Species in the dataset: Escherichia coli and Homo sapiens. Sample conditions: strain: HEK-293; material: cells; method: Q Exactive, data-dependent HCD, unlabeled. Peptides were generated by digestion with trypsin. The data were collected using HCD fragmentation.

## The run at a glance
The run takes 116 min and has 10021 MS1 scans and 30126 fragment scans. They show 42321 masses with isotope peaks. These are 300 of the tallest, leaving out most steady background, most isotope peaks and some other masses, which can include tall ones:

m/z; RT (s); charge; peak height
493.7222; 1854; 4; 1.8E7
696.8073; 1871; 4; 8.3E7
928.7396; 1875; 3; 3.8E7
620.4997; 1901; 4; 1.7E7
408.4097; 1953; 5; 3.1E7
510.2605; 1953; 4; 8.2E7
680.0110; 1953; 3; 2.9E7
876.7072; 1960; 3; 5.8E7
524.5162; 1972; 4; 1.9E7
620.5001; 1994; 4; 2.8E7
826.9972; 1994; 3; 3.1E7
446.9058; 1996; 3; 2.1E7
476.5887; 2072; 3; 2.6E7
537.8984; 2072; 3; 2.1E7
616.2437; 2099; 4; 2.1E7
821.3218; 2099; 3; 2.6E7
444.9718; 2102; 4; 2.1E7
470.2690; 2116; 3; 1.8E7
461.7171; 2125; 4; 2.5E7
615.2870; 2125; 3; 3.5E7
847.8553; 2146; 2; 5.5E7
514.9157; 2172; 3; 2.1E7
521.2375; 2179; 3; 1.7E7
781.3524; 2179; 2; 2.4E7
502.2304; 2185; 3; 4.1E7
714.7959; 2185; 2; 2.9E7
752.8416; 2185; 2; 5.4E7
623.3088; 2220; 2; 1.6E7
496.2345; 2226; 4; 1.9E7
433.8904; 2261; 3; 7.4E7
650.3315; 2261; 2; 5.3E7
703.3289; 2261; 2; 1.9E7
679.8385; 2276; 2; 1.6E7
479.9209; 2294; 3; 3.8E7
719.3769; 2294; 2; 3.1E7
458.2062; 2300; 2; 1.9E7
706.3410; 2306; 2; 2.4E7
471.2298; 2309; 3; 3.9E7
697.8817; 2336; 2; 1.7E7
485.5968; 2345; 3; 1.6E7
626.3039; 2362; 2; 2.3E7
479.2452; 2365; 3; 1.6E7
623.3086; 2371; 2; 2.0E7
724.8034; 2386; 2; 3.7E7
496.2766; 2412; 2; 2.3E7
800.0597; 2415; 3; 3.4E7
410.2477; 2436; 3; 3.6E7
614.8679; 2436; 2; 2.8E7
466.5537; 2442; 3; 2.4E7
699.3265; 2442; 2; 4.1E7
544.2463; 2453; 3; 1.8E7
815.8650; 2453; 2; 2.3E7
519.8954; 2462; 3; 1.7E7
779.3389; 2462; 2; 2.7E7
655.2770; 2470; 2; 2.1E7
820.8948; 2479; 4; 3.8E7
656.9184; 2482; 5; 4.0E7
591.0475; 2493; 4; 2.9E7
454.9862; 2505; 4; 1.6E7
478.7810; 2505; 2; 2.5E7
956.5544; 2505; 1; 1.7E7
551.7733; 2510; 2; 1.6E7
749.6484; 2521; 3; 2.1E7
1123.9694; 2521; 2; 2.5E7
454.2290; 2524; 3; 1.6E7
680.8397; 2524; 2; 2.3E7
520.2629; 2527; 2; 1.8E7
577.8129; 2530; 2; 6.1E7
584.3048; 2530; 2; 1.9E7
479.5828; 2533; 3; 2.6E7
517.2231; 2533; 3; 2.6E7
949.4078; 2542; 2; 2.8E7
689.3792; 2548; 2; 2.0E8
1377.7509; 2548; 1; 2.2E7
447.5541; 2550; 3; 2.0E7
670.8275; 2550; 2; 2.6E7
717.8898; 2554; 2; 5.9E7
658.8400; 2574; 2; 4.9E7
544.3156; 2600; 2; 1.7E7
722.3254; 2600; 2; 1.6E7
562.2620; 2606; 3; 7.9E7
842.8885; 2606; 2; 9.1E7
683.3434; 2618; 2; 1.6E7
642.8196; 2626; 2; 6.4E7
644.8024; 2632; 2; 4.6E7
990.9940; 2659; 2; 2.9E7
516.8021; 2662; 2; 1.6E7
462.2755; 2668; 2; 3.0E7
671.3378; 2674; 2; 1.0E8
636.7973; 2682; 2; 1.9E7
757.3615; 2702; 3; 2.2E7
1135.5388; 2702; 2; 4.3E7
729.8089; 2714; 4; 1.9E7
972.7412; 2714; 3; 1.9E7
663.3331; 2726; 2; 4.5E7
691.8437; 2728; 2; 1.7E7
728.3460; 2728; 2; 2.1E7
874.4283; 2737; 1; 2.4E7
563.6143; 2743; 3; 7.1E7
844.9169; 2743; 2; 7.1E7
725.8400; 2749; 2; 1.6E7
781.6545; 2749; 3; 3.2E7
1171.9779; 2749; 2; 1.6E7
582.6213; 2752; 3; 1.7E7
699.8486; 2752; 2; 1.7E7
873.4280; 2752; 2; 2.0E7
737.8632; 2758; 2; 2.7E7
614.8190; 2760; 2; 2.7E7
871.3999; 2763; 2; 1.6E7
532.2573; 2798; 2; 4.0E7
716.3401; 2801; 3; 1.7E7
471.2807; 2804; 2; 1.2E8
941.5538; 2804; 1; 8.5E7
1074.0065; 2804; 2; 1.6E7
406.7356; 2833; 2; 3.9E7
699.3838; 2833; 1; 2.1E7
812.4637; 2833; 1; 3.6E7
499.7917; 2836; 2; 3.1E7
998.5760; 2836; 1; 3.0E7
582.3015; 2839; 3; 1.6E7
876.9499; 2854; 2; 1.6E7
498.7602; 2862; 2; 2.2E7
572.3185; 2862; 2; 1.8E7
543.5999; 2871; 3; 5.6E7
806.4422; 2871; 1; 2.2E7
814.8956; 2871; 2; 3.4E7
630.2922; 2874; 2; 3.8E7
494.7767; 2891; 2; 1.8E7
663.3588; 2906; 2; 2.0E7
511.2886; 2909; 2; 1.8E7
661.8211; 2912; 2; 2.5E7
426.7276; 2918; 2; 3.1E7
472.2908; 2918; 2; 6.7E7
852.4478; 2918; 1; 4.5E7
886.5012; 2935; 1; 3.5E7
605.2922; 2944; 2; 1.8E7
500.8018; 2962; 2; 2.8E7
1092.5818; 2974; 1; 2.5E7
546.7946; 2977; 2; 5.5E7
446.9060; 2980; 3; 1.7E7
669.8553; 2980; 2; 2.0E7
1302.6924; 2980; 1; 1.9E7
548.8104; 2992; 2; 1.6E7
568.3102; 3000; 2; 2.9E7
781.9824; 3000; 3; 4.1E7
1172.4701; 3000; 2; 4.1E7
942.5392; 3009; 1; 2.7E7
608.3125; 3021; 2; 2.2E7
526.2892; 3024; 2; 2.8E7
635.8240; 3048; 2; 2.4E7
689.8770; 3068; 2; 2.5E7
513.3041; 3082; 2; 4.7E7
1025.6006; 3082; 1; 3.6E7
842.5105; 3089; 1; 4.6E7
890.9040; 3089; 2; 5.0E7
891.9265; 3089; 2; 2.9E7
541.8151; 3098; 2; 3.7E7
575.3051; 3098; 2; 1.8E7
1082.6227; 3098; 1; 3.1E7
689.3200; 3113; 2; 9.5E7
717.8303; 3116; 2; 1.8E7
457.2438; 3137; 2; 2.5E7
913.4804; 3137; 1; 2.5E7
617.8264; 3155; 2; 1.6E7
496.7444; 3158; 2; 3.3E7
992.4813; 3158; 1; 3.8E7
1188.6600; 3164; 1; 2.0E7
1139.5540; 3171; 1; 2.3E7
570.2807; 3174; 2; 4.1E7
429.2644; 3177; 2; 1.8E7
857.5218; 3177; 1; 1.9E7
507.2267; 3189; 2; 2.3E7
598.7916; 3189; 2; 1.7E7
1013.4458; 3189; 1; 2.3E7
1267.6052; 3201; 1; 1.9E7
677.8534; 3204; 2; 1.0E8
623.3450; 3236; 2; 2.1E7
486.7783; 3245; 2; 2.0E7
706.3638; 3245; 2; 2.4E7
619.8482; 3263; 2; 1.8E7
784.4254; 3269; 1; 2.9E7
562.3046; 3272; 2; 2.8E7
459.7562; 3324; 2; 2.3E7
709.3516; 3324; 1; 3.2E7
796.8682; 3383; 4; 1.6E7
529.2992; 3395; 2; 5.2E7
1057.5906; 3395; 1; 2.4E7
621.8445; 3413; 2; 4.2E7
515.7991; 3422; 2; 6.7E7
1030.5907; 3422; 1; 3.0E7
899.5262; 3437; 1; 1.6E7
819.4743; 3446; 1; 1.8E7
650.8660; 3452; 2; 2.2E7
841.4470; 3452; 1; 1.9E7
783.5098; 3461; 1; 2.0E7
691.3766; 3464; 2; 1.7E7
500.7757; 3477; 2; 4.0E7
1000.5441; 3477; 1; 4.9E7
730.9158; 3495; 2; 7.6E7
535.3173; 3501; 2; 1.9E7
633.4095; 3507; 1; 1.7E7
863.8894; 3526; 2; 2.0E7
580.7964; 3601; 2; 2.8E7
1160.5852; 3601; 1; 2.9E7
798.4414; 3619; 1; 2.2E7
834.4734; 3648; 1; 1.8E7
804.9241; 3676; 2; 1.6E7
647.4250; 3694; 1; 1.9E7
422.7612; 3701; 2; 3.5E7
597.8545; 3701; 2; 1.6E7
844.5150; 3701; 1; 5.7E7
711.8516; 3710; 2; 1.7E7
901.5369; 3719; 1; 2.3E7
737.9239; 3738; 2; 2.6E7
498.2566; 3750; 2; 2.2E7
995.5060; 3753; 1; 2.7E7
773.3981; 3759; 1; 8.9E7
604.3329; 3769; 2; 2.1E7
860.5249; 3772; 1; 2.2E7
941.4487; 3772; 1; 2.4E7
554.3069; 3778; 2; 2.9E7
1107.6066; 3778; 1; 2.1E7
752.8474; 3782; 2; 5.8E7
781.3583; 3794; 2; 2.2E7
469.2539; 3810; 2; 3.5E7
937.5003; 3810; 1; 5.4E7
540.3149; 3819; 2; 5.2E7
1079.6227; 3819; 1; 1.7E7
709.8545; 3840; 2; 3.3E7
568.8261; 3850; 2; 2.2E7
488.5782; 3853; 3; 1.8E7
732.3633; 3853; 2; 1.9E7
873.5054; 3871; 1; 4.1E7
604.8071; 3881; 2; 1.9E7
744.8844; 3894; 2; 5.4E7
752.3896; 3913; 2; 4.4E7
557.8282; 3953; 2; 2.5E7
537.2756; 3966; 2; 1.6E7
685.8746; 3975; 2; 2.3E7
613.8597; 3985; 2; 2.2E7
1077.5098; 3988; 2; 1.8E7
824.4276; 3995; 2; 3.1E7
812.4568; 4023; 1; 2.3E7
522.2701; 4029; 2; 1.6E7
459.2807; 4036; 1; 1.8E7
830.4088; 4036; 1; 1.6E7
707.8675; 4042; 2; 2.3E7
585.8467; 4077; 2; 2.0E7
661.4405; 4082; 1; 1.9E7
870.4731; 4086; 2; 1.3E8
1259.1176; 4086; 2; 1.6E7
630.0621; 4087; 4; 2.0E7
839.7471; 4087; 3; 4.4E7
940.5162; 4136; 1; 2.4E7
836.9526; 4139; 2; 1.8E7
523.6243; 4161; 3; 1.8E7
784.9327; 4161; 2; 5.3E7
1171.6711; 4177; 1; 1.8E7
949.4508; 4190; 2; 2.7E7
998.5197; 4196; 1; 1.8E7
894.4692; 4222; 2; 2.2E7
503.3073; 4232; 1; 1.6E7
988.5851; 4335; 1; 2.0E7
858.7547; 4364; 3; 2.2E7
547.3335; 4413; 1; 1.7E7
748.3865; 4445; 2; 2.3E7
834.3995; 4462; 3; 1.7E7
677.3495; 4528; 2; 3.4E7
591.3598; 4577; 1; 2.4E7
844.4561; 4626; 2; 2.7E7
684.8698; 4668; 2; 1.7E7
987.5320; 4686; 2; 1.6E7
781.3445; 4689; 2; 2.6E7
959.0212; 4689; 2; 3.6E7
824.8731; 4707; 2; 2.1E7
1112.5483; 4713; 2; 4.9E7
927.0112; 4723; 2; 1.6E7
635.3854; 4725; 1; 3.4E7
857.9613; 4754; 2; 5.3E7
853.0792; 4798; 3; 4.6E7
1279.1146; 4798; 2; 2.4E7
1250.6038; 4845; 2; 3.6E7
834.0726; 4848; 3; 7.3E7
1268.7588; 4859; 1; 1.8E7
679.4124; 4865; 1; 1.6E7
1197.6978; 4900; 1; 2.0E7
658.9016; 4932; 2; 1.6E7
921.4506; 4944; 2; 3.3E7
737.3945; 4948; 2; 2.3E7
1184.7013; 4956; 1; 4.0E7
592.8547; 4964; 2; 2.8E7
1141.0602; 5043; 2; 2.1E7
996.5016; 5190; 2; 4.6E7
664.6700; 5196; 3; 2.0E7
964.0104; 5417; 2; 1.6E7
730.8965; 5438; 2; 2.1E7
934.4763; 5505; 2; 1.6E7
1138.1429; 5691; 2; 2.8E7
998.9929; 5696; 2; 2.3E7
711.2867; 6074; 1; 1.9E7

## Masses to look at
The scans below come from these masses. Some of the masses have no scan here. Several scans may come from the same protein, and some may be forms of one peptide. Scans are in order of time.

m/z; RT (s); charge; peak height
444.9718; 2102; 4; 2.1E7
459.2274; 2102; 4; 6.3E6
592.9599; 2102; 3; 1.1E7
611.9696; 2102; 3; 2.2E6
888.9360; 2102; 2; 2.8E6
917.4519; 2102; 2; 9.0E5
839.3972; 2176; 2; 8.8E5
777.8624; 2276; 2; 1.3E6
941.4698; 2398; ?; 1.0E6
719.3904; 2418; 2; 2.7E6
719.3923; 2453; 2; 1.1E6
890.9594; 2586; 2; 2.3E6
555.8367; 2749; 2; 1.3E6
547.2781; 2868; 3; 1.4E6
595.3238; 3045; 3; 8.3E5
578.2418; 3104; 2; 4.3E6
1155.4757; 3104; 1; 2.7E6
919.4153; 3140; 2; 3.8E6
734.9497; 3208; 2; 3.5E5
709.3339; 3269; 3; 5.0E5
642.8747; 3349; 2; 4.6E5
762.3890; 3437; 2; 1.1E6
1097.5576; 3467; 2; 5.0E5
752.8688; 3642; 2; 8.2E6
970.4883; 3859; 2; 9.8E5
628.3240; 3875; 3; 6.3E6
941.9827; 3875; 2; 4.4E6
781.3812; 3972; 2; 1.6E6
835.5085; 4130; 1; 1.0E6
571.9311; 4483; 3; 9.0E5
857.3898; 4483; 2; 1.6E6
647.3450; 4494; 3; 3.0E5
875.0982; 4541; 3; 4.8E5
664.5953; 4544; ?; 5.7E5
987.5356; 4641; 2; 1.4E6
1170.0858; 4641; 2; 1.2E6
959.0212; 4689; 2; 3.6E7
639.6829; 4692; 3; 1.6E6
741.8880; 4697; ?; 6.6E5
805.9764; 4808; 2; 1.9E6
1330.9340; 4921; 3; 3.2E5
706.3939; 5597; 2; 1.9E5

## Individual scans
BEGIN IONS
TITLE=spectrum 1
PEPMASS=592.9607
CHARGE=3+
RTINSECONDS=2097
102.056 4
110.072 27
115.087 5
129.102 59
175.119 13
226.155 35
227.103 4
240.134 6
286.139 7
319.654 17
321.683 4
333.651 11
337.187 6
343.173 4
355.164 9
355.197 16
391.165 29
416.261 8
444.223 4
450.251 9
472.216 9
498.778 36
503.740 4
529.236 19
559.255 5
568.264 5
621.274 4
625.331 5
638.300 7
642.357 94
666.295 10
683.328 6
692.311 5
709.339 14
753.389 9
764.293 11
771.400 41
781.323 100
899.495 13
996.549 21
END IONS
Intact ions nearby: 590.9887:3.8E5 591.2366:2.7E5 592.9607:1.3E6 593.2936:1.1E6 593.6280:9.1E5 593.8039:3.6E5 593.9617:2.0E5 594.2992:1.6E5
Rank 1: RGEEGHDPKEPEQLR
ID confidence: firm
Interpreted peaks:
781.323 b7
642.357 y5
771.400 y6
498.778 y8^2
226.155 int PK
391.165 b7^2
110.072 imm H
996.549 y8
529.236 b5
355.197 int PKE
709.339 y12-17^2
175.119 y1
899.495 y7
333.651 b6^2
764.293 b7-17
666.295 b6
472.216 b4
753.389 y6-18
450.251 y7^2
355.164 int PEQ
416.261 y3
638.300 a6
337.187 int PKE-18
559.255 b10-18^2
625.331 y5-17
568.264 b10^2
321.683 y5^2
503.740 b9^2
102.056 imm E
227.103 int EP
444.223 a4
343.173 b3

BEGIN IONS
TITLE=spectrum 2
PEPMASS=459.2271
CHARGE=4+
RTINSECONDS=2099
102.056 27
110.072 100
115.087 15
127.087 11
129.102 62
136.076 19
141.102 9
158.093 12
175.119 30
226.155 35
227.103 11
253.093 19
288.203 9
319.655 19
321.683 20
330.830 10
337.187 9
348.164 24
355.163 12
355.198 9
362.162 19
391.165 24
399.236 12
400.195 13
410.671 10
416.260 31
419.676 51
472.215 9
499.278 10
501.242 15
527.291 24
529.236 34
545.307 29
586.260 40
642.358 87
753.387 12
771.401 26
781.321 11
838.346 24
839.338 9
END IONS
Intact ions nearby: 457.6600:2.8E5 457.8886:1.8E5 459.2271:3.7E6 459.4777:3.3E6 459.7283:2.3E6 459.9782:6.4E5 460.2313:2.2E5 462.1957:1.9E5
Compared with scan 1, the neutral mass is about 57.02 Da heavier. Shared peaks include scan 1's y1, y3, y5, y5^2 and y6. Shifted by that mass, divided by the ion's charge: that scan's b3 to 400.195, b4 to 529.236, b5 to 586.260, b6^2 to 362.162, b7 to 838.346.
Rank 1: [+57.0215]-RGEEGHDPKEPEQLR
ID confidence: fair
Interpreted peaks:
110.072 imm H
642.358 y5
419.676 b7^2
586.260 b5
226.155 int PK
529.236 b4
416.260 y3
175.119 y1
545.307 y4
102.056 imm E
771.401 y6
527.291 y4-18
838.346 b7
321.683 y5^2
362.162 b6^2
253.093 int HD
501.242 a4
400.195 b3
158.093 y1-17
355.163 int PEQ
753.387 y6-18
399.236 y3-17
227.103 int EP
410.671 b7-18^2
337.187 int PKE-18
355.198 int PKE
288.203 y2

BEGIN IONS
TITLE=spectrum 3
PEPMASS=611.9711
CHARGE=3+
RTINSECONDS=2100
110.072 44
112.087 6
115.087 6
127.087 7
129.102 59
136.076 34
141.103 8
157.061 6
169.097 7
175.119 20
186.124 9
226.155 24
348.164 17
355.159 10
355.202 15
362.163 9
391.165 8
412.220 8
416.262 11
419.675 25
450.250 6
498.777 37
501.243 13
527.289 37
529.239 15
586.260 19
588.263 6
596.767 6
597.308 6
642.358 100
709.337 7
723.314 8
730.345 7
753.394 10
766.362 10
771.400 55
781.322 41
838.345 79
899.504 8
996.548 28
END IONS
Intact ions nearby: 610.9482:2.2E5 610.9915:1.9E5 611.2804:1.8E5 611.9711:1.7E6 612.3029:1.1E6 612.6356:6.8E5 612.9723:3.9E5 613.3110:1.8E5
Compared with scan 1, this peptide measures about 57.03 Da heavier. Shared peaks include scan 1's y1, y3, y5, y6, y7, y7^2, y8 and y8^2. Shifted by that mass, divided by the ion's charge: that scan's b4 to 529.239, b5 to 586.260, b6 to 723.314, b6^2 to 362.163, b7 to 838.345.
Rank 1: [+57.0215]-RGEEGHDPKEPEQLR
ID confidence: tentative
Alternative assignments: RGE[+57.0215]EGHDPKEPEQLR [speculative]; RGEE[+57.0215]GHDPKEPEQLR [speculative]
The site of the modification is ambiguous.
Interpreted peaks (top candidate):
642.358 y5
838.345 b7
771.400 y6
110.072 imm H
498.777 y8^2
527.289 y4-18
996.548 y8
419.675 b7^2
226.155 int PK
175.119 y1
586.260 b5
529.239 b4
501.243 a4
416.262 y3
355.159 int PEQ
753.394 y6-18
362.163 b6^2
723.314 b6
899.504 y7
709.337 y12-17^2
588.263 b10-17^2
450.250 y7^2
596.767 b10^2
112.087 imm R-17

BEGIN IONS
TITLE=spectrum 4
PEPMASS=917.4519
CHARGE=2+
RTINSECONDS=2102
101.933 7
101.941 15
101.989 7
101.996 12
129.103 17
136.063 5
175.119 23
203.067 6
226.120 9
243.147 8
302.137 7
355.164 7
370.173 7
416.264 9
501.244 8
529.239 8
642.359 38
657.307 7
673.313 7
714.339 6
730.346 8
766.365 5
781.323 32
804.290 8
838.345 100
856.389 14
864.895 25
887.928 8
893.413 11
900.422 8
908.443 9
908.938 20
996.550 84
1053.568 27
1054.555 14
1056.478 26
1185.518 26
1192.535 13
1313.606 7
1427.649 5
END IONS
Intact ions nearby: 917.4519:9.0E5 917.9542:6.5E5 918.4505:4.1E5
Rank 1: [+57.0215]-RGEEGHDPKEPEQLR
ID confidence: speculative
Alternative assignments: RGEEGH[+57.0215]DPKEPEQLR [speculative]
The site of the modification is ambiguous.
Interpreted peaks (top candidate):
838.345 b7
996.550 y8
642.359 y5
175.119 y1
908.938 prec-17^2
1192.535 b10
416.264 y3
908.443 prec-18^2
501.244 a4
529.239 b4
355.164 int PEQ

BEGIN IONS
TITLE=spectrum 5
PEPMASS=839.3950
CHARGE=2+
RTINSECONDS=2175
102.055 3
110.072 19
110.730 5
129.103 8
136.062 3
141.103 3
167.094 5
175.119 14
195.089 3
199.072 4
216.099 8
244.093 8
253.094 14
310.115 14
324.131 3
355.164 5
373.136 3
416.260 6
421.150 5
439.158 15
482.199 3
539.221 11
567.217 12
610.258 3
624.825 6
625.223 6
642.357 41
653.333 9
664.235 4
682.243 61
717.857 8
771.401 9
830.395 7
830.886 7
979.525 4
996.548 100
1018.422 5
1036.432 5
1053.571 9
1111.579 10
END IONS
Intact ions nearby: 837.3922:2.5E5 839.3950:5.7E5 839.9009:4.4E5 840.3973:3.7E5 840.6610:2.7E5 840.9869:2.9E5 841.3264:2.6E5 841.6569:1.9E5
Compared with scan 1, the neutral mass is about 99.08 Da lighter. The peaks in common include scan 1's y1, y3, y5, y6 and y8. Shifted by that mass: scan 1's b3 to 244.093 (b2 here), b4 to 373.136 (b3 here), b6 to 567.217 (b5 here), b7 to 682.243 (b6 here).
Rank 1: [+57.0215]-GEEGHDPKEPEQLR
ID confidence: fair
Alternative assignments: GE[+57.0215]EGHDPKEPEQLR [speculative]
The site of the modification is ambiguous.
Interpreted peaks (top candidate):
996.548 y8
682.243 b6
642.357 y5
110.072 imm H
439.158 int EGHD
175.119 y1
253.094 int HD
310.115 int GHD
567.217 b5
539.221 a5
1111.579 y9
771.401 y6
653.333 y11^2
717.857 y12^2
216.099 a2
244.093 b2
830.395 prec-18^2
830.886 prec-17^2
624.825 y10^2
416.260 y3
1018.422 b9-18
1036.432 b9
167.094 int GH-28
355.164 int PEQ
664.235 b6-18
979.525 y8-17
102.055 imm E
324.131 int EGH
373.136 b3
195.089 int GH

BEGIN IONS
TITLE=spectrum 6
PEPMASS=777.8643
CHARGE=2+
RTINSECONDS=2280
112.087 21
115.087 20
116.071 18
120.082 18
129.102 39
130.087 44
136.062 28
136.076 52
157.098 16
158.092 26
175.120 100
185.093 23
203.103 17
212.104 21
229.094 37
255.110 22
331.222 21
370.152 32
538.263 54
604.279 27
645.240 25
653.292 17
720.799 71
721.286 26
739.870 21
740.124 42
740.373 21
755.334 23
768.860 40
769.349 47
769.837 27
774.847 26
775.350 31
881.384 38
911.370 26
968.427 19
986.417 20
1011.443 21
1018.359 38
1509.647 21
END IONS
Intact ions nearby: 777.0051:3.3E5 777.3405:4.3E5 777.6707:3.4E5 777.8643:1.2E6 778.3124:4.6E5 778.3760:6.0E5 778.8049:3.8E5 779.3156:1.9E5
Rank 1: GGNFGGR[+28.0313]GGYGGGGGGSR
ID confidence: speculative
Interpreted peaks:
175.120 y1
136.076 imm Y
769.349 prec-17^2
768.860 prec-18^2
881.384 y11
229.094 b3
604.279 y8
158.092 y1-17
112.087 imm R-17
120.082 imm F

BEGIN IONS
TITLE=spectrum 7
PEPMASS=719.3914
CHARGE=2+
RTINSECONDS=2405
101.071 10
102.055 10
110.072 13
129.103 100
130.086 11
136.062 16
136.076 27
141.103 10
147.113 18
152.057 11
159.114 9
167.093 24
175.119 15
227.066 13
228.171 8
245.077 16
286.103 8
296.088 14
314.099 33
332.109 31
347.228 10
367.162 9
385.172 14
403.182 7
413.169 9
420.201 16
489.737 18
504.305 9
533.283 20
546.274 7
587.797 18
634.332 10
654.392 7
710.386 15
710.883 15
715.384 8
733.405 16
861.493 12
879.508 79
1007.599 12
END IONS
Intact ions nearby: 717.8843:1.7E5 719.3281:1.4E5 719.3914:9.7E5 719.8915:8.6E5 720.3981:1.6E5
Rank 1: EDSVKPGAH[+57.0215]LTVK
ID confidence: good
Interpreted peaks:
129.103 y1-18
879.508 y8
314.099 b3-18
332.109 b3
533.283 int PGAH[+57.0215]L
489.737 b9^2
587.797 b11-18^2
147.113 y1
420.201 int PGAH[+57.0215]
245.077 b2
710.883 prec-17^2
710.386 prec-18^2
110.072 imm H
227.066 b2-18
861.493 y8-18
1007.599 y9
130.086 y1-17
102.055 a1
347.228 y3
634.332 int PGAH[+57.0215]LT
413.169 b4-18
504.305 y9^2
228.171 y2-18
654.392 y5
546.274 b10^2

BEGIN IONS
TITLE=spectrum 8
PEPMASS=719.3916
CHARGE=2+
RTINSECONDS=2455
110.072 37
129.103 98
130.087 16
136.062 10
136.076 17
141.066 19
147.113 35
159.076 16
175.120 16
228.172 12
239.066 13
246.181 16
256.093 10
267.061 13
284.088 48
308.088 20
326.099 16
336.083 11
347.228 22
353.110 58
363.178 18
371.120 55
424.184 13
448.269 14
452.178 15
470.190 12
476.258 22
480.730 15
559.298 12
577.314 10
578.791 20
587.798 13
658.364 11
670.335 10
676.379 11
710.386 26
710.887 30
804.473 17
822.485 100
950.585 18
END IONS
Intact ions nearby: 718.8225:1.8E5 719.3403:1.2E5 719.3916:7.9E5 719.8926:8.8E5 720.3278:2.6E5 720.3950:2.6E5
Rank 1: [+57.0215]-EDSVKPGAHLTVK
ID confidence: speculative
Alternative assignments: E[+57.0215]DSVKPGAHLTVK [speculative]; ED[+57.0215]SVKPGAHLTVK [speculative]
The site of the modification is ambiguous.
Interpreted peaks (top candidate):
822.485 y8
129.103 y1-18
371.120 b3-18
284.088 b2-18
110.072 imm H
147.113 y1
710.887 prec-18^2 isotope
710.386 prec-18^2
347.228 y3
950.585 y9
363.178 int PGAH
804.473 y8-18
130.087 y1-17
246.181 y2
159.076 a1
480.730 b9-18^2
587.798 b11-18^2
228.172 y2-18
470.190 b4-18
577.314 int PGAHLT

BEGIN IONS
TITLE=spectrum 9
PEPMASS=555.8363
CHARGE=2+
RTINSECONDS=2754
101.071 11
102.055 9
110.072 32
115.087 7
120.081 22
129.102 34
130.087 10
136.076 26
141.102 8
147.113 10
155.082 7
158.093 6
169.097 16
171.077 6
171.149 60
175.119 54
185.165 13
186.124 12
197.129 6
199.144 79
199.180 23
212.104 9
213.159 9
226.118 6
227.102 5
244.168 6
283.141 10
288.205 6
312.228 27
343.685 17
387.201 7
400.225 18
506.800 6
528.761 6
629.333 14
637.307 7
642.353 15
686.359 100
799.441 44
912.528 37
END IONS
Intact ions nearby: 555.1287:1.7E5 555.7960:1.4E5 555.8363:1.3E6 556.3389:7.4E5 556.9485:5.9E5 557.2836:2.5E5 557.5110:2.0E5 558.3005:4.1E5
Rank 1: VVLIGGK[+57.0215]PDR
ID confidence: fair
Interpreted peaks:
686.359 y6
199.144 b2
171.149 a2
175.119 y1
799.441 y7
912.528 y8
312.228 b3
400.225 y7^2
343.685 y6^2
629.333 y5
185.165 int VL-28
213.159 int VL
387.201 y3
158.093 y1-17

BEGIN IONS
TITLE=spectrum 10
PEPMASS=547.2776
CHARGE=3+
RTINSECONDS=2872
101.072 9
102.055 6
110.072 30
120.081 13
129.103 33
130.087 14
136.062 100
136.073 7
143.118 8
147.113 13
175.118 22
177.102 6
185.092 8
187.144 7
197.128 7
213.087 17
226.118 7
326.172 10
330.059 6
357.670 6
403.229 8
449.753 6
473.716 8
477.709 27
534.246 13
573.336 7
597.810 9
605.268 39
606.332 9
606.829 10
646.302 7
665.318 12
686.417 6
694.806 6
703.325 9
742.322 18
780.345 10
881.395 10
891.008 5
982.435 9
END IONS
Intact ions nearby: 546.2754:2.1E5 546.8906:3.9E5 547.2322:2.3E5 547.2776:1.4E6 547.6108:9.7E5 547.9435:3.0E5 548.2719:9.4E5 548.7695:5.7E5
Rank 1: [+57.0215]-FREDHPDLIQNAK
ID confidence: speculative
Interpreted peaks:
605.268 b4
129.103 y1-18
110.072 imm H
477.709 b7^2
742.322 b5
130.087 y1-17
534.246 b8^2
120.081 imm F
147.113 y1
326.172 int PDL
101.072 imm Q
703.325 b11-17^2
646.302 b10-17^2
573.336 y5
686.417 y6
102.055 imm E
177.102 a1
449.753 y8^2

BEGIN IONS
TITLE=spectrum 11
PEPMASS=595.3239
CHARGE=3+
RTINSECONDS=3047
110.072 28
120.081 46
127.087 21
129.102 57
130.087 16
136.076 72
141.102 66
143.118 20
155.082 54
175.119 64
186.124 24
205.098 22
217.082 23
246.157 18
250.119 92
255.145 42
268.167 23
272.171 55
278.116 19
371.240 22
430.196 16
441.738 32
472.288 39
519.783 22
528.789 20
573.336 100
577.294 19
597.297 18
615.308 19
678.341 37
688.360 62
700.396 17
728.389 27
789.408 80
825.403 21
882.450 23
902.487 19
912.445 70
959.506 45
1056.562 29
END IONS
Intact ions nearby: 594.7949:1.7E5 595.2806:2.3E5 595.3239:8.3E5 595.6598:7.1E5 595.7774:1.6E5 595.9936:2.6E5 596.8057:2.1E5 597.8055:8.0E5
Rank 1: [+57.0215]-KGEKDIPGLTDTTVPR
ID confidence: fair
Interpreted peaks:
573.336 y5
789.408 y7
175.119 y1
688.360 y6
272.171 y2
155.082 int PG
959.506 y9
255.145 y2-17
472.288 y4
441.738 b8^2
1056.562 y10
728.389 b6
186.124 b1
217.082 int TD
882.450 b8
268.167 int IPG
371.240 y3
519.783 y10-18^2
127.087 int PG-28
528.789 y10^2
615.308 b5
902.487 y8
597.297 b5-18
700.396 a6

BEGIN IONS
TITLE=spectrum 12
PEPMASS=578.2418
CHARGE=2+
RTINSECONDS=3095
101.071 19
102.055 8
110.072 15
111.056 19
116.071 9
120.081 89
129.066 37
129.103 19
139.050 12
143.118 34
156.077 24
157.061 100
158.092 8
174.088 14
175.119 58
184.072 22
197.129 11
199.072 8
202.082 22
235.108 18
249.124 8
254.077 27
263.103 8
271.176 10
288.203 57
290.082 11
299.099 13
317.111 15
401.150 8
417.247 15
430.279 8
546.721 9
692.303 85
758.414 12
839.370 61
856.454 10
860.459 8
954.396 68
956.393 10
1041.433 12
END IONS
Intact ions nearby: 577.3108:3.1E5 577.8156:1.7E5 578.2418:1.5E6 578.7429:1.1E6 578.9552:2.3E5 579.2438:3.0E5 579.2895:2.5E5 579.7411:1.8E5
Rank 1: [+57.0215]-GSDFDC[+57.0215]ELR
ID confidence: good
Interpreted peaks:
120.081 imm F
692.303 y5
954.396 y7
839.370 y6
175.119 y1
288.203 y2
184.072 b2-18
202.082 b2
235.108 int DF-28
317.111 b3
417.247 y3
174.088 a2
299.099 b3-18
1041.433 y8
290.082 int C[+57.0215]E
271.176 y2-17
263.103 int DF
102.055 imm E
158.092 y1-17

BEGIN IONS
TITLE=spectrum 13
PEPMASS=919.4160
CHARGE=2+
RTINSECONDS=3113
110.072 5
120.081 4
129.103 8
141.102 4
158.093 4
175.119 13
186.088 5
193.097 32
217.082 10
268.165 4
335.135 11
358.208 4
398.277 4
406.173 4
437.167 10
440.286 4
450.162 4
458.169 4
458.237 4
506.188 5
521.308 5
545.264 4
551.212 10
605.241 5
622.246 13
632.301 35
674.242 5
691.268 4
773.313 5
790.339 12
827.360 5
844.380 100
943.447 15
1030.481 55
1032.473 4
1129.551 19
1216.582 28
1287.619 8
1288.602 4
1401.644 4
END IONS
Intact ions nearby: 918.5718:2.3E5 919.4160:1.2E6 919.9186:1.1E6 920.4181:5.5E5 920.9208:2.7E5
Rank 1: [+57.0215]-TDYNASVSVPDSSGPER
ID confidence: fair
Interpreted peaks:
844.380 y8
1030.481 y10
632.301 y6
1216.582 y12
1129.551 y11
943.447 y9
622.246 b5
175.119 y1
790.339 b7-18
437.167 b3
551.212 b4
1287.619 y13
827.360 y8-17
186.088 int NA
691.268 b6-18
545.264 y5
458.237 y4
158.093 y1-17

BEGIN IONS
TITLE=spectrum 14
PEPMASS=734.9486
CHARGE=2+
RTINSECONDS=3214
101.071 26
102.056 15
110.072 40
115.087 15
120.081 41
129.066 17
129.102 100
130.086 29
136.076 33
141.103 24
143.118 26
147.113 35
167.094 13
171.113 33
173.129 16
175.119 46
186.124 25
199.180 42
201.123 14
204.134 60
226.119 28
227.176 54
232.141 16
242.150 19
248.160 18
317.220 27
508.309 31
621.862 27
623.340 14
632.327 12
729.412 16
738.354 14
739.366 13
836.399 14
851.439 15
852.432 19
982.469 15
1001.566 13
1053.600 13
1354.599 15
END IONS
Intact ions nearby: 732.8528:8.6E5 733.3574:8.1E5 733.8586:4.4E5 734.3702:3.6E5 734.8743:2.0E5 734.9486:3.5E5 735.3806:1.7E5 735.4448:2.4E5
Rank 1: ILLQSK[+57.0215]NAGAVIGK
ID confidence: fair
Interpreted peaks:
129.102 y1-18
204.134 y2
227.176 b2
199.180 a2
147.113 y1
130.086 y1-17
317.220 y3
621.862 y12^2
101.071 imm Q
186.124 y2-18
729.412 y8
1001.566 y10
1053.600 b10

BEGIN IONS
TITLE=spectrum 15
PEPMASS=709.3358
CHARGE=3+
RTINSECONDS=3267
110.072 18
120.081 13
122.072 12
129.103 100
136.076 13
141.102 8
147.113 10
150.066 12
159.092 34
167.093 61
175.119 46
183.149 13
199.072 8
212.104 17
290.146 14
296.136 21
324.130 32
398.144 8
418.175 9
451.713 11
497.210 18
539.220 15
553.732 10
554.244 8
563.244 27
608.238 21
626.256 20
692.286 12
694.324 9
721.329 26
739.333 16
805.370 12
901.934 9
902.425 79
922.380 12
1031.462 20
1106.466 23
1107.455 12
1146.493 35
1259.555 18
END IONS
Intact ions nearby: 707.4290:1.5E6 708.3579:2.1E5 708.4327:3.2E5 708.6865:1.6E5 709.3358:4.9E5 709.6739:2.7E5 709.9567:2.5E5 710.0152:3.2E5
Rank 1: [+57.0215]-HESGASIKIDEPLEGSEDR
ID confidence: tentative
Alternative assignments: H[+57.0215]ESGASIKIDEPLEGSEDR [speculative]; HE[+57.0215]SGASIKIDEPLEGSEDR [speculative]
The site of the modification is ambiguous.
Interpreted peaks (top candidate):
902.425 y8
167.093 a1
175.119 y1
1146.493 y10
324.130 b2
563.244 y5
721.329 b7-18
608.238 b6-18
296.136 a2
626.256 b6
1031.462 y9
1259.555 y11
110.072 imm H
739.333 b7
539.220 b5
290.146 y2
692.286 y6
805.370 y7
451.713 y8^2
901.934 y17^2

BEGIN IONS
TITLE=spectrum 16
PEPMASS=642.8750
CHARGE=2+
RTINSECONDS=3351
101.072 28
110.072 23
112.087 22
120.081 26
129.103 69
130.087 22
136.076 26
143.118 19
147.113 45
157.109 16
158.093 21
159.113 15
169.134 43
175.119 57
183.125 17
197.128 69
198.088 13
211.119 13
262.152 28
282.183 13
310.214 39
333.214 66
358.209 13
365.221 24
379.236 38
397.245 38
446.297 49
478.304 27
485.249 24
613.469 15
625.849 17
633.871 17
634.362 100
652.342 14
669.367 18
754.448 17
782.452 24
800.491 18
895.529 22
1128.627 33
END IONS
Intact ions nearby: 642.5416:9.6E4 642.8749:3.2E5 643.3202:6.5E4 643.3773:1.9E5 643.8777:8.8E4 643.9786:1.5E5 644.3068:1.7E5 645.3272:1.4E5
Rank 1: RAQELALLQSR
ID confidence: firm
Interpreted peaks:
634.362 prec-17^2
175.119 y1
1128.627 y10
262.152 y2
101.072 imm Q
782.452 b7
485.249 b4
895.529 b8
112.087 imm R-17
158.093 y1-17
800.491 y7
669.367 b6
633.871 prec-18^2
157.109 y1-18
652.342 b6-17
211.119 b2-17

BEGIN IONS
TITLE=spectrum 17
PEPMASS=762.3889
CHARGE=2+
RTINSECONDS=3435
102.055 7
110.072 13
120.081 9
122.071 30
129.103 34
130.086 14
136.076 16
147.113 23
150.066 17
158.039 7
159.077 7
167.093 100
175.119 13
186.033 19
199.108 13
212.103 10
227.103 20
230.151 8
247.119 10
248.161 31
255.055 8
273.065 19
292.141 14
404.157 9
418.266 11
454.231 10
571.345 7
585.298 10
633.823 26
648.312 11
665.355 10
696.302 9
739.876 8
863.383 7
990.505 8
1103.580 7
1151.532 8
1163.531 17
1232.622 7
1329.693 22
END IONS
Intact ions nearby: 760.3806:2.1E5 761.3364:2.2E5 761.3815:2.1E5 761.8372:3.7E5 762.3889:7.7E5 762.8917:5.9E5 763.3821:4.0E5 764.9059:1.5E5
Rank 1: H[+57.0215]PELNISEEGITK
ID confidence: tentative
Alternative assignments: [+57.0215]-HPELNISEEGITK [tentative]
The site of the modification is ambiguous.
Interpreted peaks (top candidate):
167.093 a1
129.103 y1-18
248.161 y2
147.113 y1
1329.693 y12
227.103 int PE
1163.531 b10
292.141 b2
130.086 y1-17
110.072 imm H
199.108 int PE-28
648.312 b5
418.266 y4
665.355 y12^2
454.231 int PELN
230.151 y2-18
990.505 y9
102.055 imm E
1103.580 y10
1232.622 y11

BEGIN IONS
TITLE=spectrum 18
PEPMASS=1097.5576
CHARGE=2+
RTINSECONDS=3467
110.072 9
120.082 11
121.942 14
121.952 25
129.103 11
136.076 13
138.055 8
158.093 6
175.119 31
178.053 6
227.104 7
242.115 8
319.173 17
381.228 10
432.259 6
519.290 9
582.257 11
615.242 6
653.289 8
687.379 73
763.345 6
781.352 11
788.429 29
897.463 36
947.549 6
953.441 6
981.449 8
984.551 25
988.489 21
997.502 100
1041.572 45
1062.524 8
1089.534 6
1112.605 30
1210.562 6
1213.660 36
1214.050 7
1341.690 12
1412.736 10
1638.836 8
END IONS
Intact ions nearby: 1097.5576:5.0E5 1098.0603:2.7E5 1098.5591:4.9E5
Rank 1: LSPGSGGPEAQTAGPVTPASISGR
ID confidence: firm
Interpreted peaks:
997.502 y22^2
687.379 y7
1041.572 y11
1213.660 y13
175.119 y1
1112.605 y12
788.429 y8
984.551 y10
988.489 y22-18^2
319.173 y3
1412.736 y15
519.290 y5
1638.836 y17
242.115 int SPG
227.104 int PE
432.259 y4
1210.562 b14
158.093 y1-17

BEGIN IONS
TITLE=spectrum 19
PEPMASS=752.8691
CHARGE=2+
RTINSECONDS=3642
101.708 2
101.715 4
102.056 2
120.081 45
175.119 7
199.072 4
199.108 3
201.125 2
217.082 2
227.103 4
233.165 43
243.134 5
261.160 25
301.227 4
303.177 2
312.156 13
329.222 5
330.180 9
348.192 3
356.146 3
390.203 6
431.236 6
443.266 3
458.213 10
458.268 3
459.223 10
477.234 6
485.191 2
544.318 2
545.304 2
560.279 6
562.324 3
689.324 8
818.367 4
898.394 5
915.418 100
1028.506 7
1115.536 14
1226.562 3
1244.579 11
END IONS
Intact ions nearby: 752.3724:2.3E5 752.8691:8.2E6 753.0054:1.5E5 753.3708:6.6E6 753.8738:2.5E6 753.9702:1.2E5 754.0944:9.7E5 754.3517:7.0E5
Rank 1: FLESLPEEEQQR
ID confidence: firm
Interpreted peaks:
915.418 y7
120.081 imm F
233.165 a2
261.160 b2
1115.536 y9
1244.579 y10
459.223 b4-18
458.213 y7^2
689.324 y5
175.119 y1
1028.506 y8
431.236 y3
560.279 y4
390.203 b3
477.234 b4
898.394 y7-17
243.134 int LE
227.103 int PE
199.072 int ES-18
818.367 y6
199.108 int PE-28
356.146 int PEE
1226.562 y10-18
217.082 int ES
102.056 imm E
303.177 y2
201.125 int SL
485.191 int PEEE

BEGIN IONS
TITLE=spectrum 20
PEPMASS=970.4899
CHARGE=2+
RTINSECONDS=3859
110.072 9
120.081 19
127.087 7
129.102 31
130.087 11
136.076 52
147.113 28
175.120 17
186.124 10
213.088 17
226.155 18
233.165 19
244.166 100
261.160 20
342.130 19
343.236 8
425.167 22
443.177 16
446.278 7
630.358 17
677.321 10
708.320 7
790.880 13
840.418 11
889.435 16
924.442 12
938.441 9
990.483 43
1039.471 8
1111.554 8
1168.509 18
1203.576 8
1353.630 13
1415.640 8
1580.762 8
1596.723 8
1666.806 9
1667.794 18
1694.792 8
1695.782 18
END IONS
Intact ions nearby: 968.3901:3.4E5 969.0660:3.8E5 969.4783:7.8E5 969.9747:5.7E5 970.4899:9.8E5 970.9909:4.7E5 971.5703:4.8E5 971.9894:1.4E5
Rank 1: IFVGGIK[+57.0215]EDTEEYNLR
ID confidence: tentative
Interpreted peaks:
136.076 imm Y
261.160 b2
233.165 a2
120.081 imm F
1168.509 y9
175.120 y1
790.880 y13^2
1353.630 y10
924.442 y7
840.418 y14^2
677.321 y10^2
1039.471 y8
1580.762 y13

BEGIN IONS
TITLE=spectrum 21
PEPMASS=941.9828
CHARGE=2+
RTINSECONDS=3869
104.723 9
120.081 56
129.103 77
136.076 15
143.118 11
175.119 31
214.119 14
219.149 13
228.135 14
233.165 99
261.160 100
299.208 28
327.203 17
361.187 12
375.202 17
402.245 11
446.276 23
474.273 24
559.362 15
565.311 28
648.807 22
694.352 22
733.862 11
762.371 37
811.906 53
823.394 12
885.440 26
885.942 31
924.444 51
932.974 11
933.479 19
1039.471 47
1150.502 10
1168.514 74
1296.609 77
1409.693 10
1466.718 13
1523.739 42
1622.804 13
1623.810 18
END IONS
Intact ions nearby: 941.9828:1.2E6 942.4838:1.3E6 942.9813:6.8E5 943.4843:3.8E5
Rank 1: IFVGGIKEDTEEYNLR
ID confidence: firm
Interpreted peaks:
261.160 b2
233.165 a2
1296.609 y10
1168.514 y9
120.081 imm F
811.906 y14^2
924.444 y7
1039.471 y8
1523.739 y13
762.371 y13^2
175.119 y1
885.942 y15^2 isotope
299.208 int GIK
565.311 y4
885.440 y15^2
474.273 b5
446.276 a5
648.807 y10^2
694.352 y5
933.479 prec-18^2 isotope
1623.810 y14 isotope
327.203 int VGGI
136.076 imm Y
214.119 int VGG
228.135 int NL
1622.804 y14
1466.718 y12
823.394 y6
361.187 int FVGG
733.862 y12^2
932.974 prec-18^2
402.245 y3
1150.502 y9-18
1409.693 y11

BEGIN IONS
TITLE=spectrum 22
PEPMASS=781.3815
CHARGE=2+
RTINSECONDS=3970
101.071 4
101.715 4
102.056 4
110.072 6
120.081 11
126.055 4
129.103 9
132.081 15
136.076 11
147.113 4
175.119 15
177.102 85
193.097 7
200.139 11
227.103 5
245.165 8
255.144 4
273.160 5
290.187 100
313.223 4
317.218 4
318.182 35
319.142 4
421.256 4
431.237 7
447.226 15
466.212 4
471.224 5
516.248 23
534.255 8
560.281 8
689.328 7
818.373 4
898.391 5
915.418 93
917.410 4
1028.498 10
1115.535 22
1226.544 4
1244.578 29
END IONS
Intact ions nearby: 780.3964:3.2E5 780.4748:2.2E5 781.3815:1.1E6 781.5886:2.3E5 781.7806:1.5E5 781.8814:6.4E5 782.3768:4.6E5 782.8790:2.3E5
Relative to scan 19, the neutral mass is about 57.02 Da heavier. The peaks in common include scan 19's y3, y4, y5, y6, y7, y8, y9 and y10. Shifted by that mass: that scan's b2 to 318.182, b3 to 447.226, b4 to 534.255.
Rank 1: [+57.0215]-FLESLPEEEQQR
ID confidence: fair
Interpreted peaks:
290.187 a2
915.418 y7
177.102 a1
318.182 b2
1244.578 y10
516.248 b4-18
1115.535 y9
175.119 y1
447.226 b3
120.081 imm F
1028.498 y8
560.281 y4
534.255 b4
431.237 y3
689.328 y5
898.391 y7-17
227.103 int PE
102.056 imm E
101.071 imm Q
818.373 y6

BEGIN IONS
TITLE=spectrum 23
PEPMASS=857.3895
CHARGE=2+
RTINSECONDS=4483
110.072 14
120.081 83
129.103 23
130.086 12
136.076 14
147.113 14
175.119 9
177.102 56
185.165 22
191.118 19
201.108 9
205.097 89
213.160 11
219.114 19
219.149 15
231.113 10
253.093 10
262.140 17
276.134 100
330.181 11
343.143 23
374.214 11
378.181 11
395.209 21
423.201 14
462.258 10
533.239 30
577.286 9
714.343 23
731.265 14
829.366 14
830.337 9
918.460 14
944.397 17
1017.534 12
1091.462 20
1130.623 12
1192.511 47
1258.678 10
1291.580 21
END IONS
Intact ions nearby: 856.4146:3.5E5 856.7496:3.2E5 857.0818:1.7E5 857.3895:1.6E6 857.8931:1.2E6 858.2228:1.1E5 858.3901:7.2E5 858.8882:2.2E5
Rank 1: GFAFVTFDDHDTVDK
ID confidence: firm
Interpreted peaks:
276.134 b3
205.097 b2
120.081 imm F
177.102 a2
1192.511 y10
714.343 y6
129.103 y1-18
395.209 a4
1291.580 y11
1091.462 y9
219.114 int FA
191.118 int FA-28
944.397 y8
262.140 y2
423.201 b4
147.113 y1
110.072 imm H
829.366 y7
130.086 y1-17
253.093 int DH
462.258 y4
577.286 y5

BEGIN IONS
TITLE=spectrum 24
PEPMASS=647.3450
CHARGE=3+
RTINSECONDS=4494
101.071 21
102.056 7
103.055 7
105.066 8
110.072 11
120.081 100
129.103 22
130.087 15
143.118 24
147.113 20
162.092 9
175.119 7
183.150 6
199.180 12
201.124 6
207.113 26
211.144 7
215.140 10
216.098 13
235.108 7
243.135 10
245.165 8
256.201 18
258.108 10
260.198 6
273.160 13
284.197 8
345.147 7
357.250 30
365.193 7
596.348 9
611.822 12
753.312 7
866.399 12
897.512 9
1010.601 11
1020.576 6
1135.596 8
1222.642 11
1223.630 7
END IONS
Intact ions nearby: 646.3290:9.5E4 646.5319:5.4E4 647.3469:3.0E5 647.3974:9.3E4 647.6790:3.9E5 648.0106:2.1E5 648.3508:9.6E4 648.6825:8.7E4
Rank 1: FSQELLSN[+0.9840]GELNHLPLK
ID confidence: good
Interpreted peaks:
120.081 imm F
357.250 y3
207.113 a2
129.103 y1-18
101.071 imm Q
147.113 y1
130.087 y1-17
216.098 int SQ
611.822 y11^2
110.072 imm H
1222.642 y11
258.108 int QE
243.135 int EL
215.140 int EL-28
1135.596 y10
235.108 b2
102.056 imm E
211.144 int LP
365.193 int LNH
260.198 y2
183.150 int LP-28
201.124 int LS
1020.576 y9

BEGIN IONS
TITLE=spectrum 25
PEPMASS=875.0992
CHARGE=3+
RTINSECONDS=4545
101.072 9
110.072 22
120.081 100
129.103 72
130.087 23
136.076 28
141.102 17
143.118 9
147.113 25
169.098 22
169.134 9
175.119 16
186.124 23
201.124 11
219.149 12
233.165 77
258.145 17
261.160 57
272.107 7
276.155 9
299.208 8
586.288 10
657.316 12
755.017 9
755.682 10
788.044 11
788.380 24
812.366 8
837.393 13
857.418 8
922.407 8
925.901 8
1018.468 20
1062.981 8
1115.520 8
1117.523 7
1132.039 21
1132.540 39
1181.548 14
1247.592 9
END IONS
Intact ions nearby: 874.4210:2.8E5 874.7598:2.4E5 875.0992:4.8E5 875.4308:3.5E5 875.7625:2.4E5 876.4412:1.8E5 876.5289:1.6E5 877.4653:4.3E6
Rank 1: IFVGGIK[+58.0055]EDTEEYNLRDYFEK
ID confidence: speculative
Interpreted peaks:
120.081 imm F
233.165 a2
129.103 y1-18
261.160 b2
136.076 imm Y
147.113 y1
130.087 y1-17
258.145 y2-18
837.393 y20^3
586.288 y4
276.155 y2
925.901 y14^2
857.418 y6

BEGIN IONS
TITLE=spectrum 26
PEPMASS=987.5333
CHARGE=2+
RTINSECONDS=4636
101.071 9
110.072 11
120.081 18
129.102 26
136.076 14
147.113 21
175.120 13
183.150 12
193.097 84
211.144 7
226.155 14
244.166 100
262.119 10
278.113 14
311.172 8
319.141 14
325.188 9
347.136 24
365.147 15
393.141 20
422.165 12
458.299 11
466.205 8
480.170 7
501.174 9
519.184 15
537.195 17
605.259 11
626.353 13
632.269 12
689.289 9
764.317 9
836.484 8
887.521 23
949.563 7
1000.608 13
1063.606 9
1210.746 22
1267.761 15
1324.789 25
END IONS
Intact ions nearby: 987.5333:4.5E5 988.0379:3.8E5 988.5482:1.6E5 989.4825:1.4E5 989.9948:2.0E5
Rank 1: [+57.0215]-GSYGDLGGPIITTQVTIPK
ID confidence: fair
Interpreted peaks:
244.166 y2
129.102 y1-18
1324.789 y13
347.136 b3-18
887.521 y8
1210.746 y11
147.113 y1
537.195 b5
365.147 b3
519.184 b5-18
1267.761 y12
226.155 y2-18
136.076 imm Y
1000.608 y9
183.150 int PI-28
632.269 b6-18
422.165 b4
458.299 y4
325.188 int LGGP
101.071 imm Q
764.317 b8
689.289 b7-18
211.144 int PI

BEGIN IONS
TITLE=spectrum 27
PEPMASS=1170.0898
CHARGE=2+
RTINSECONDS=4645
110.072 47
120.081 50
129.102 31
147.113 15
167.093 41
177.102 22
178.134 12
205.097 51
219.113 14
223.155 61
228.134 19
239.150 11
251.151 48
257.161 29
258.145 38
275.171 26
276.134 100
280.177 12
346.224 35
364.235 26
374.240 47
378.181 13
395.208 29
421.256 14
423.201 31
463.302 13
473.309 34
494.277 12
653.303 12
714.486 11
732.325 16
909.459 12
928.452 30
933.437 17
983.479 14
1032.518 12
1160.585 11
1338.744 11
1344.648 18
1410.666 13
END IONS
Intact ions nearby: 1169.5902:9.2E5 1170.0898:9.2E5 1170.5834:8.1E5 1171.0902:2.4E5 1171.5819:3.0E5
Rank 1: unidentified

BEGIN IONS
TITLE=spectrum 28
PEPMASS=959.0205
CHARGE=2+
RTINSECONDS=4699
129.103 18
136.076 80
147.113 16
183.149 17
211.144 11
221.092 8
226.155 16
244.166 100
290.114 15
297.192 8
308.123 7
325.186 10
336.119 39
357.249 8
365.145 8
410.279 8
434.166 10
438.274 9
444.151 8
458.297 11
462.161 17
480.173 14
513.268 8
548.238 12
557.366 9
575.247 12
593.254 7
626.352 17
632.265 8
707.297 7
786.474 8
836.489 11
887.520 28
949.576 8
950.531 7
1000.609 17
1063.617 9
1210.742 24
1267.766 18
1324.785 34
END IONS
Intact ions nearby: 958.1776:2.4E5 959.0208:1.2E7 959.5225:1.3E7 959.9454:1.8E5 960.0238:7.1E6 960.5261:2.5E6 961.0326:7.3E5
Rank 1: GSYGDLGGPIITTQVTIPK
ID confidence: firm
Interpreted peaks:
244.166 y2
136.076 imm Y
336.119 int YGD
1324.785 y13
887.520 y8
1210.742 y11
129.103 y1-18
1267.766 y12
1000.609 y9
183.149 int PI-28
462.161 b5-18
226.155 y2-18
147.113 y1
290.114 b3-18
480.173 b5
575.247 b6-18
458.297 y4
211.144 int PI
325.186 int LGGP
557.366 y5
786.474 y7
365.145 b4
221.092 int YG
357.249 y3
632.265 b7-18
593.254 b6
308.123 b3
707.297 b8

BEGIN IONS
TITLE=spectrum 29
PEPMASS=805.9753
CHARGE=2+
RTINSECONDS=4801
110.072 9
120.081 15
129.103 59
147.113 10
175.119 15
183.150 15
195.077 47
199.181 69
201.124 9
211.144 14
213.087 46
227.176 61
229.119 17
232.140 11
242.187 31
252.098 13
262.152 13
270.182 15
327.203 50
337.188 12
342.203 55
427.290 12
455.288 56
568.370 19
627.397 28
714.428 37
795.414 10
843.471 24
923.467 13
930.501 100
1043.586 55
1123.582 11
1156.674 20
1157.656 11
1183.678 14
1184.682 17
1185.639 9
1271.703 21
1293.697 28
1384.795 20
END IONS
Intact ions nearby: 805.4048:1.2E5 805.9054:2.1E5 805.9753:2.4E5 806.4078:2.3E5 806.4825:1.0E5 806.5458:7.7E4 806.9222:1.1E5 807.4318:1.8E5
Rank 1: IILDLISESPIK[+57.0215]GR
ID confidence: fair
Interpreted peaks:
930.501 y8
199.181 a2
227.176 b2
455.288 b4
1043.586 y9
342.203 int ILD
714.428 y6
627.397 y5
843.471 y7
1271.703 y11
1156.674 y10
1384.795 y12
568.370 b5
229.119 int LD
183.150 int PI-28
175.119 y1
211.144 int PI
427.290 a4
232.140 y2
201.124 int IS

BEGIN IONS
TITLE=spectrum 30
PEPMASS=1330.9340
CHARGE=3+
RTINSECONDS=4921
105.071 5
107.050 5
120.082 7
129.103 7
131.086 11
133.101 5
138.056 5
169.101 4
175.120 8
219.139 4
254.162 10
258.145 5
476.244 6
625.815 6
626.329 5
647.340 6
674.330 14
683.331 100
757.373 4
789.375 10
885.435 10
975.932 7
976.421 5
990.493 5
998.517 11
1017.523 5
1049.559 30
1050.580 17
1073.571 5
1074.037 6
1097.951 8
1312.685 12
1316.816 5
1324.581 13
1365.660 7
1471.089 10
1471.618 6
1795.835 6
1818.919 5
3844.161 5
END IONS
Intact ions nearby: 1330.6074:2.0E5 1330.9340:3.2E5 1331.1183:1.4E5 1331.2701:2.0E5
Rank 1: RPWRPEEAVEDPDEEDEDNTSEAEN[+0.9840]GFSLEEVLR as its M+1 isotope
ID confidence: good
Interpreted peaks:
683.331 b11^2
1049.559 y9
674.330 b11-18^2
1324.581 prec-18^3
254.162 b2
789.375 b13^2
1471.089 b25^2
175.120 y1
1097.951 b18^2
120.082 imm F
1365.660 b11
975.932 b16^2
625.815 b10^2
476.244 b7^2
1795.835 y16

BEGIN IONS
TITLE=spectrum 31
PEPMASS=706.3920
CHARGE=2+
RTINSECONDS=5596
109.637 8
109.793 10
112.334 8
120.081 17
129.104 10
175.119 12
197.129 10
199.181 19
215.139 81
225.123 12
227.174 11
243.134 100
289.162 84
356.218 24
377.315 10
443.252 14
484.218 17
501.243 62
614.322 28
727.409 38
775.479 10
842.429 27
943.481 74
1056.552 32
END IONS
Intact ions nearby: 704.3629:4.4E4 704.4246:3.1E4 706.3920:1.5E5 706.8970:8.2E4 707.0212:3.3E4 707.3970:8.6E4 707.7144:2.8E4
Rank 1: ELLITDLLPDNR
ID confidence: firm
Interpreted peaks:
243.134 b2
289.162 y2
215.139 a2
943.481 y8
501.243 y4
727.409 y6
614.322 y5
842.429 y7
356.218 b3
199.181 int LL-28
484.218 y4-17
443.252 int LITD
225.123 b2-18
175.119 y1
227.174 int LL

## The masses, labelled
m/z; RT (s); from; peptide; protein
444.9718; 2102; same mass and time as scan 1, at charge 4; RGEEGHDPKEPEQLR; HNRNPA3
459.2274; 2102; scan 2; [+57.0215]-RGEEGHDPKEPEQLR (uncertain); HNRNPA3, if the peptide is right
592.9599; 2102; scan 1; RGEEGHDPKEPEQLR; HNRNPA3
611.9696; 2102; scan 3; [+57.0215]-RGEEGHDPKEPEQLR (uncertain); HNRNPA3, if the peptide is right
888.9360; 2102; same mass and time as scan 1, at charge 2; RGEEGHDPKEPEQLR; HNRNPA3
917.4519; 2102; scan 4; [+57.0215]-RGEEGHDPKEPEQLR (only a guess); HNRNPA3, if the peptide is right
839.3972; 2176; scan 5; [+57.0215]-GEEGHDPKEPEQLR (uncertain); HNRNPA3, if the peptide is right
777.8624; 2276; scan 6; GGNFGGR[+28.0313]GGYGGGGGGSR (only a guess); HNRNPA3, if the peptide is right
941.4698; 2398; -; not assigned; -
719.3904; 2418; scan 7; EDSVKPGAH[+57.0215]LTVK; HNRNPA3
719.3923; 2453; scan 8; [+57.0215]-EDSVKPGAHLTVK (only a guess); HNRNPA3, if the peptide is right
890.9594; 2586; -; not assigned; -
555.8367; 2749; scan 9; VVLIGGK[+57.0215]PDR (uncertain); HNRNPK, if the peptide is right
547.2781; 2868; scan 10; [+57.0215]-FREDHPDLIQNAK (only a guess); UBTF, if the peptide is right
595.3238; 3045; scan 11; [+57.0215]-KGEKDIPGLTDTTVPR (uncertain); RPS6, if the peptide is right
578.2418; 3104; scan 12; [+57.0215]-GSDFDC[+57.0215]ELR; HNRNPK
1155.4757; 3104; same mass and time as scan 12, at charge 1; [+57.0215]-GSDFDC[+57.0215]ELR; HNRNPK
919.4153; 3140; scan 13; [+57.0215]-TDYNASVSVPDSSGPER (uncertain); HNRNPK, if the peptide is right
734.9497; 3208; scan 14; ILLQSK[+57.0215]NAGAVIGK (uncertain); HNRNPK, if the peptide is right
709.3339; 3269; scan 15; [+57.0215]-HESGASIKIDEPLEGSEDR (only a guess); HNRNPK, if the peptide is right
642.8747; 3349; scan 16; RAQELALLQSR; PCNT
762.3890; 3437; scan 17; H[+57.0215]PELNISEEGITK (site uncertain); UBTF
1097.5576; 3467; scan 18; LSPGSGGPEAQTAGPVTPASISGR; PCNT
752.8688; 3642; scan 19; FLESLPEEEQQR; UBTF
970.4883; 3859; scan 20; IFVGGIK[+57.0215]EDTEEYNLR (only a guess); HNRNPA3, if the peptide is right
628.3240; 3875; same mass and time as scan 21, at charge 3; IFVGGIKEDTEEYNLR; HNRNPA3
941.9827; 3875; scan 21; IFVGGIKEDTEEYNLR; HNRNPA3
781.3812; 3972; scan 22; [+57.0215]-FLESLPEEEQQR (uncertain); UBTF, if the peptide is right
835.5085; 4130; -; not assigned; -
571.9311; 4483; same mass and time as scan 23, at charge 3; GFAFVTFDDHDTVDK; HNRNPA3
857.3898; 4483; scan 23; GFAFVTFDDHDTVDK; HNRNPA3
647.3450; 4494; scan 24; FSQELLSN[+0.9840]GELNHLPLK; UBTF
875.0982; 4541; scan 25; IFVGGIK[+58.0055]EDTEEYNLRDYFEK (only a guess); HNRNPA3, if the peptide is right
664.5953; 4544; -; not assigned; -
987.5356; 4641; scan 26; [+57.0215]-GSYGDLGGPIITTQVTIPK (uncertain); HNRNPK, if the peptide is right
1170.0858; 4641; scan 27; not assigned; -
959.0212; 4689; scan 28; GSYGDLGGPIITTQVTIPK; HNRNPK
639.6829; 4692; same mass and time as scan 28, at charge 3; GSYGDLGGPIITTQVTIPK; HNRNPK
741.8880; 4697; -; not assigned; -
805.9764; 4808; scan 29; IILDLISESPIK[+57.0215]GR (uncertain); HNRNPK, if the peptide is right
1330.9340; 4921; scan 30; RPWRPEEAVEDPDEEDEDNTSEAEN[+0.9840]GFSLEEVLR as its M+1 isotope; CEBPZ
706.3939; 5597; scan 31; ELLITDLLPDNR; CEBPZ

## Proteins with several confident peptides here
- Scans 1, 7, 21 and 23: 4 peptides of Heterogeneous nuclear ribonucleoprotein A3 (HNRNPA3, P51991, Homo sapiens). These scans cover residues 21-35, 114-126, 128-143 and 168-182 of its 378 residues. Scans 2, 3, 4, 5, 6, 8, 20 and 25 may belong here too.
- Scans 12 and 28: 2 peptides of Heterogeneous nuclear ribonucleoprotein K (HNRNPK, P61978, Homo sapiens). These scans cover residues 140-148 and 378-396 of its 463 residues. Scans 9, 13, 14, 15, 26 and 29 may belong here too.
- Scans 16 and 18: 2 peptides of Pericentrin (PCNT, O95613, Homo sapiens). These scans cover residues 288-298 and 2351-2374 of its 3336 residues.
- Scans 17, 19 and 24: 3 peptides of Nucleolar transcription factor 1 (UBTF, P17480, Homo sapiens). These scans cover residues 267-279, 361-372 and 578-594 of its 764 residues. Scans 10 and 22 may belong here too.
- Scans 30 and 31: 2 peptides of CCAAT/enhancer-binding protein zeta (CEBPZ, Q03701, Homo sapiens). These scans cover residues 14-47 and 291-302 of its 1054 residues.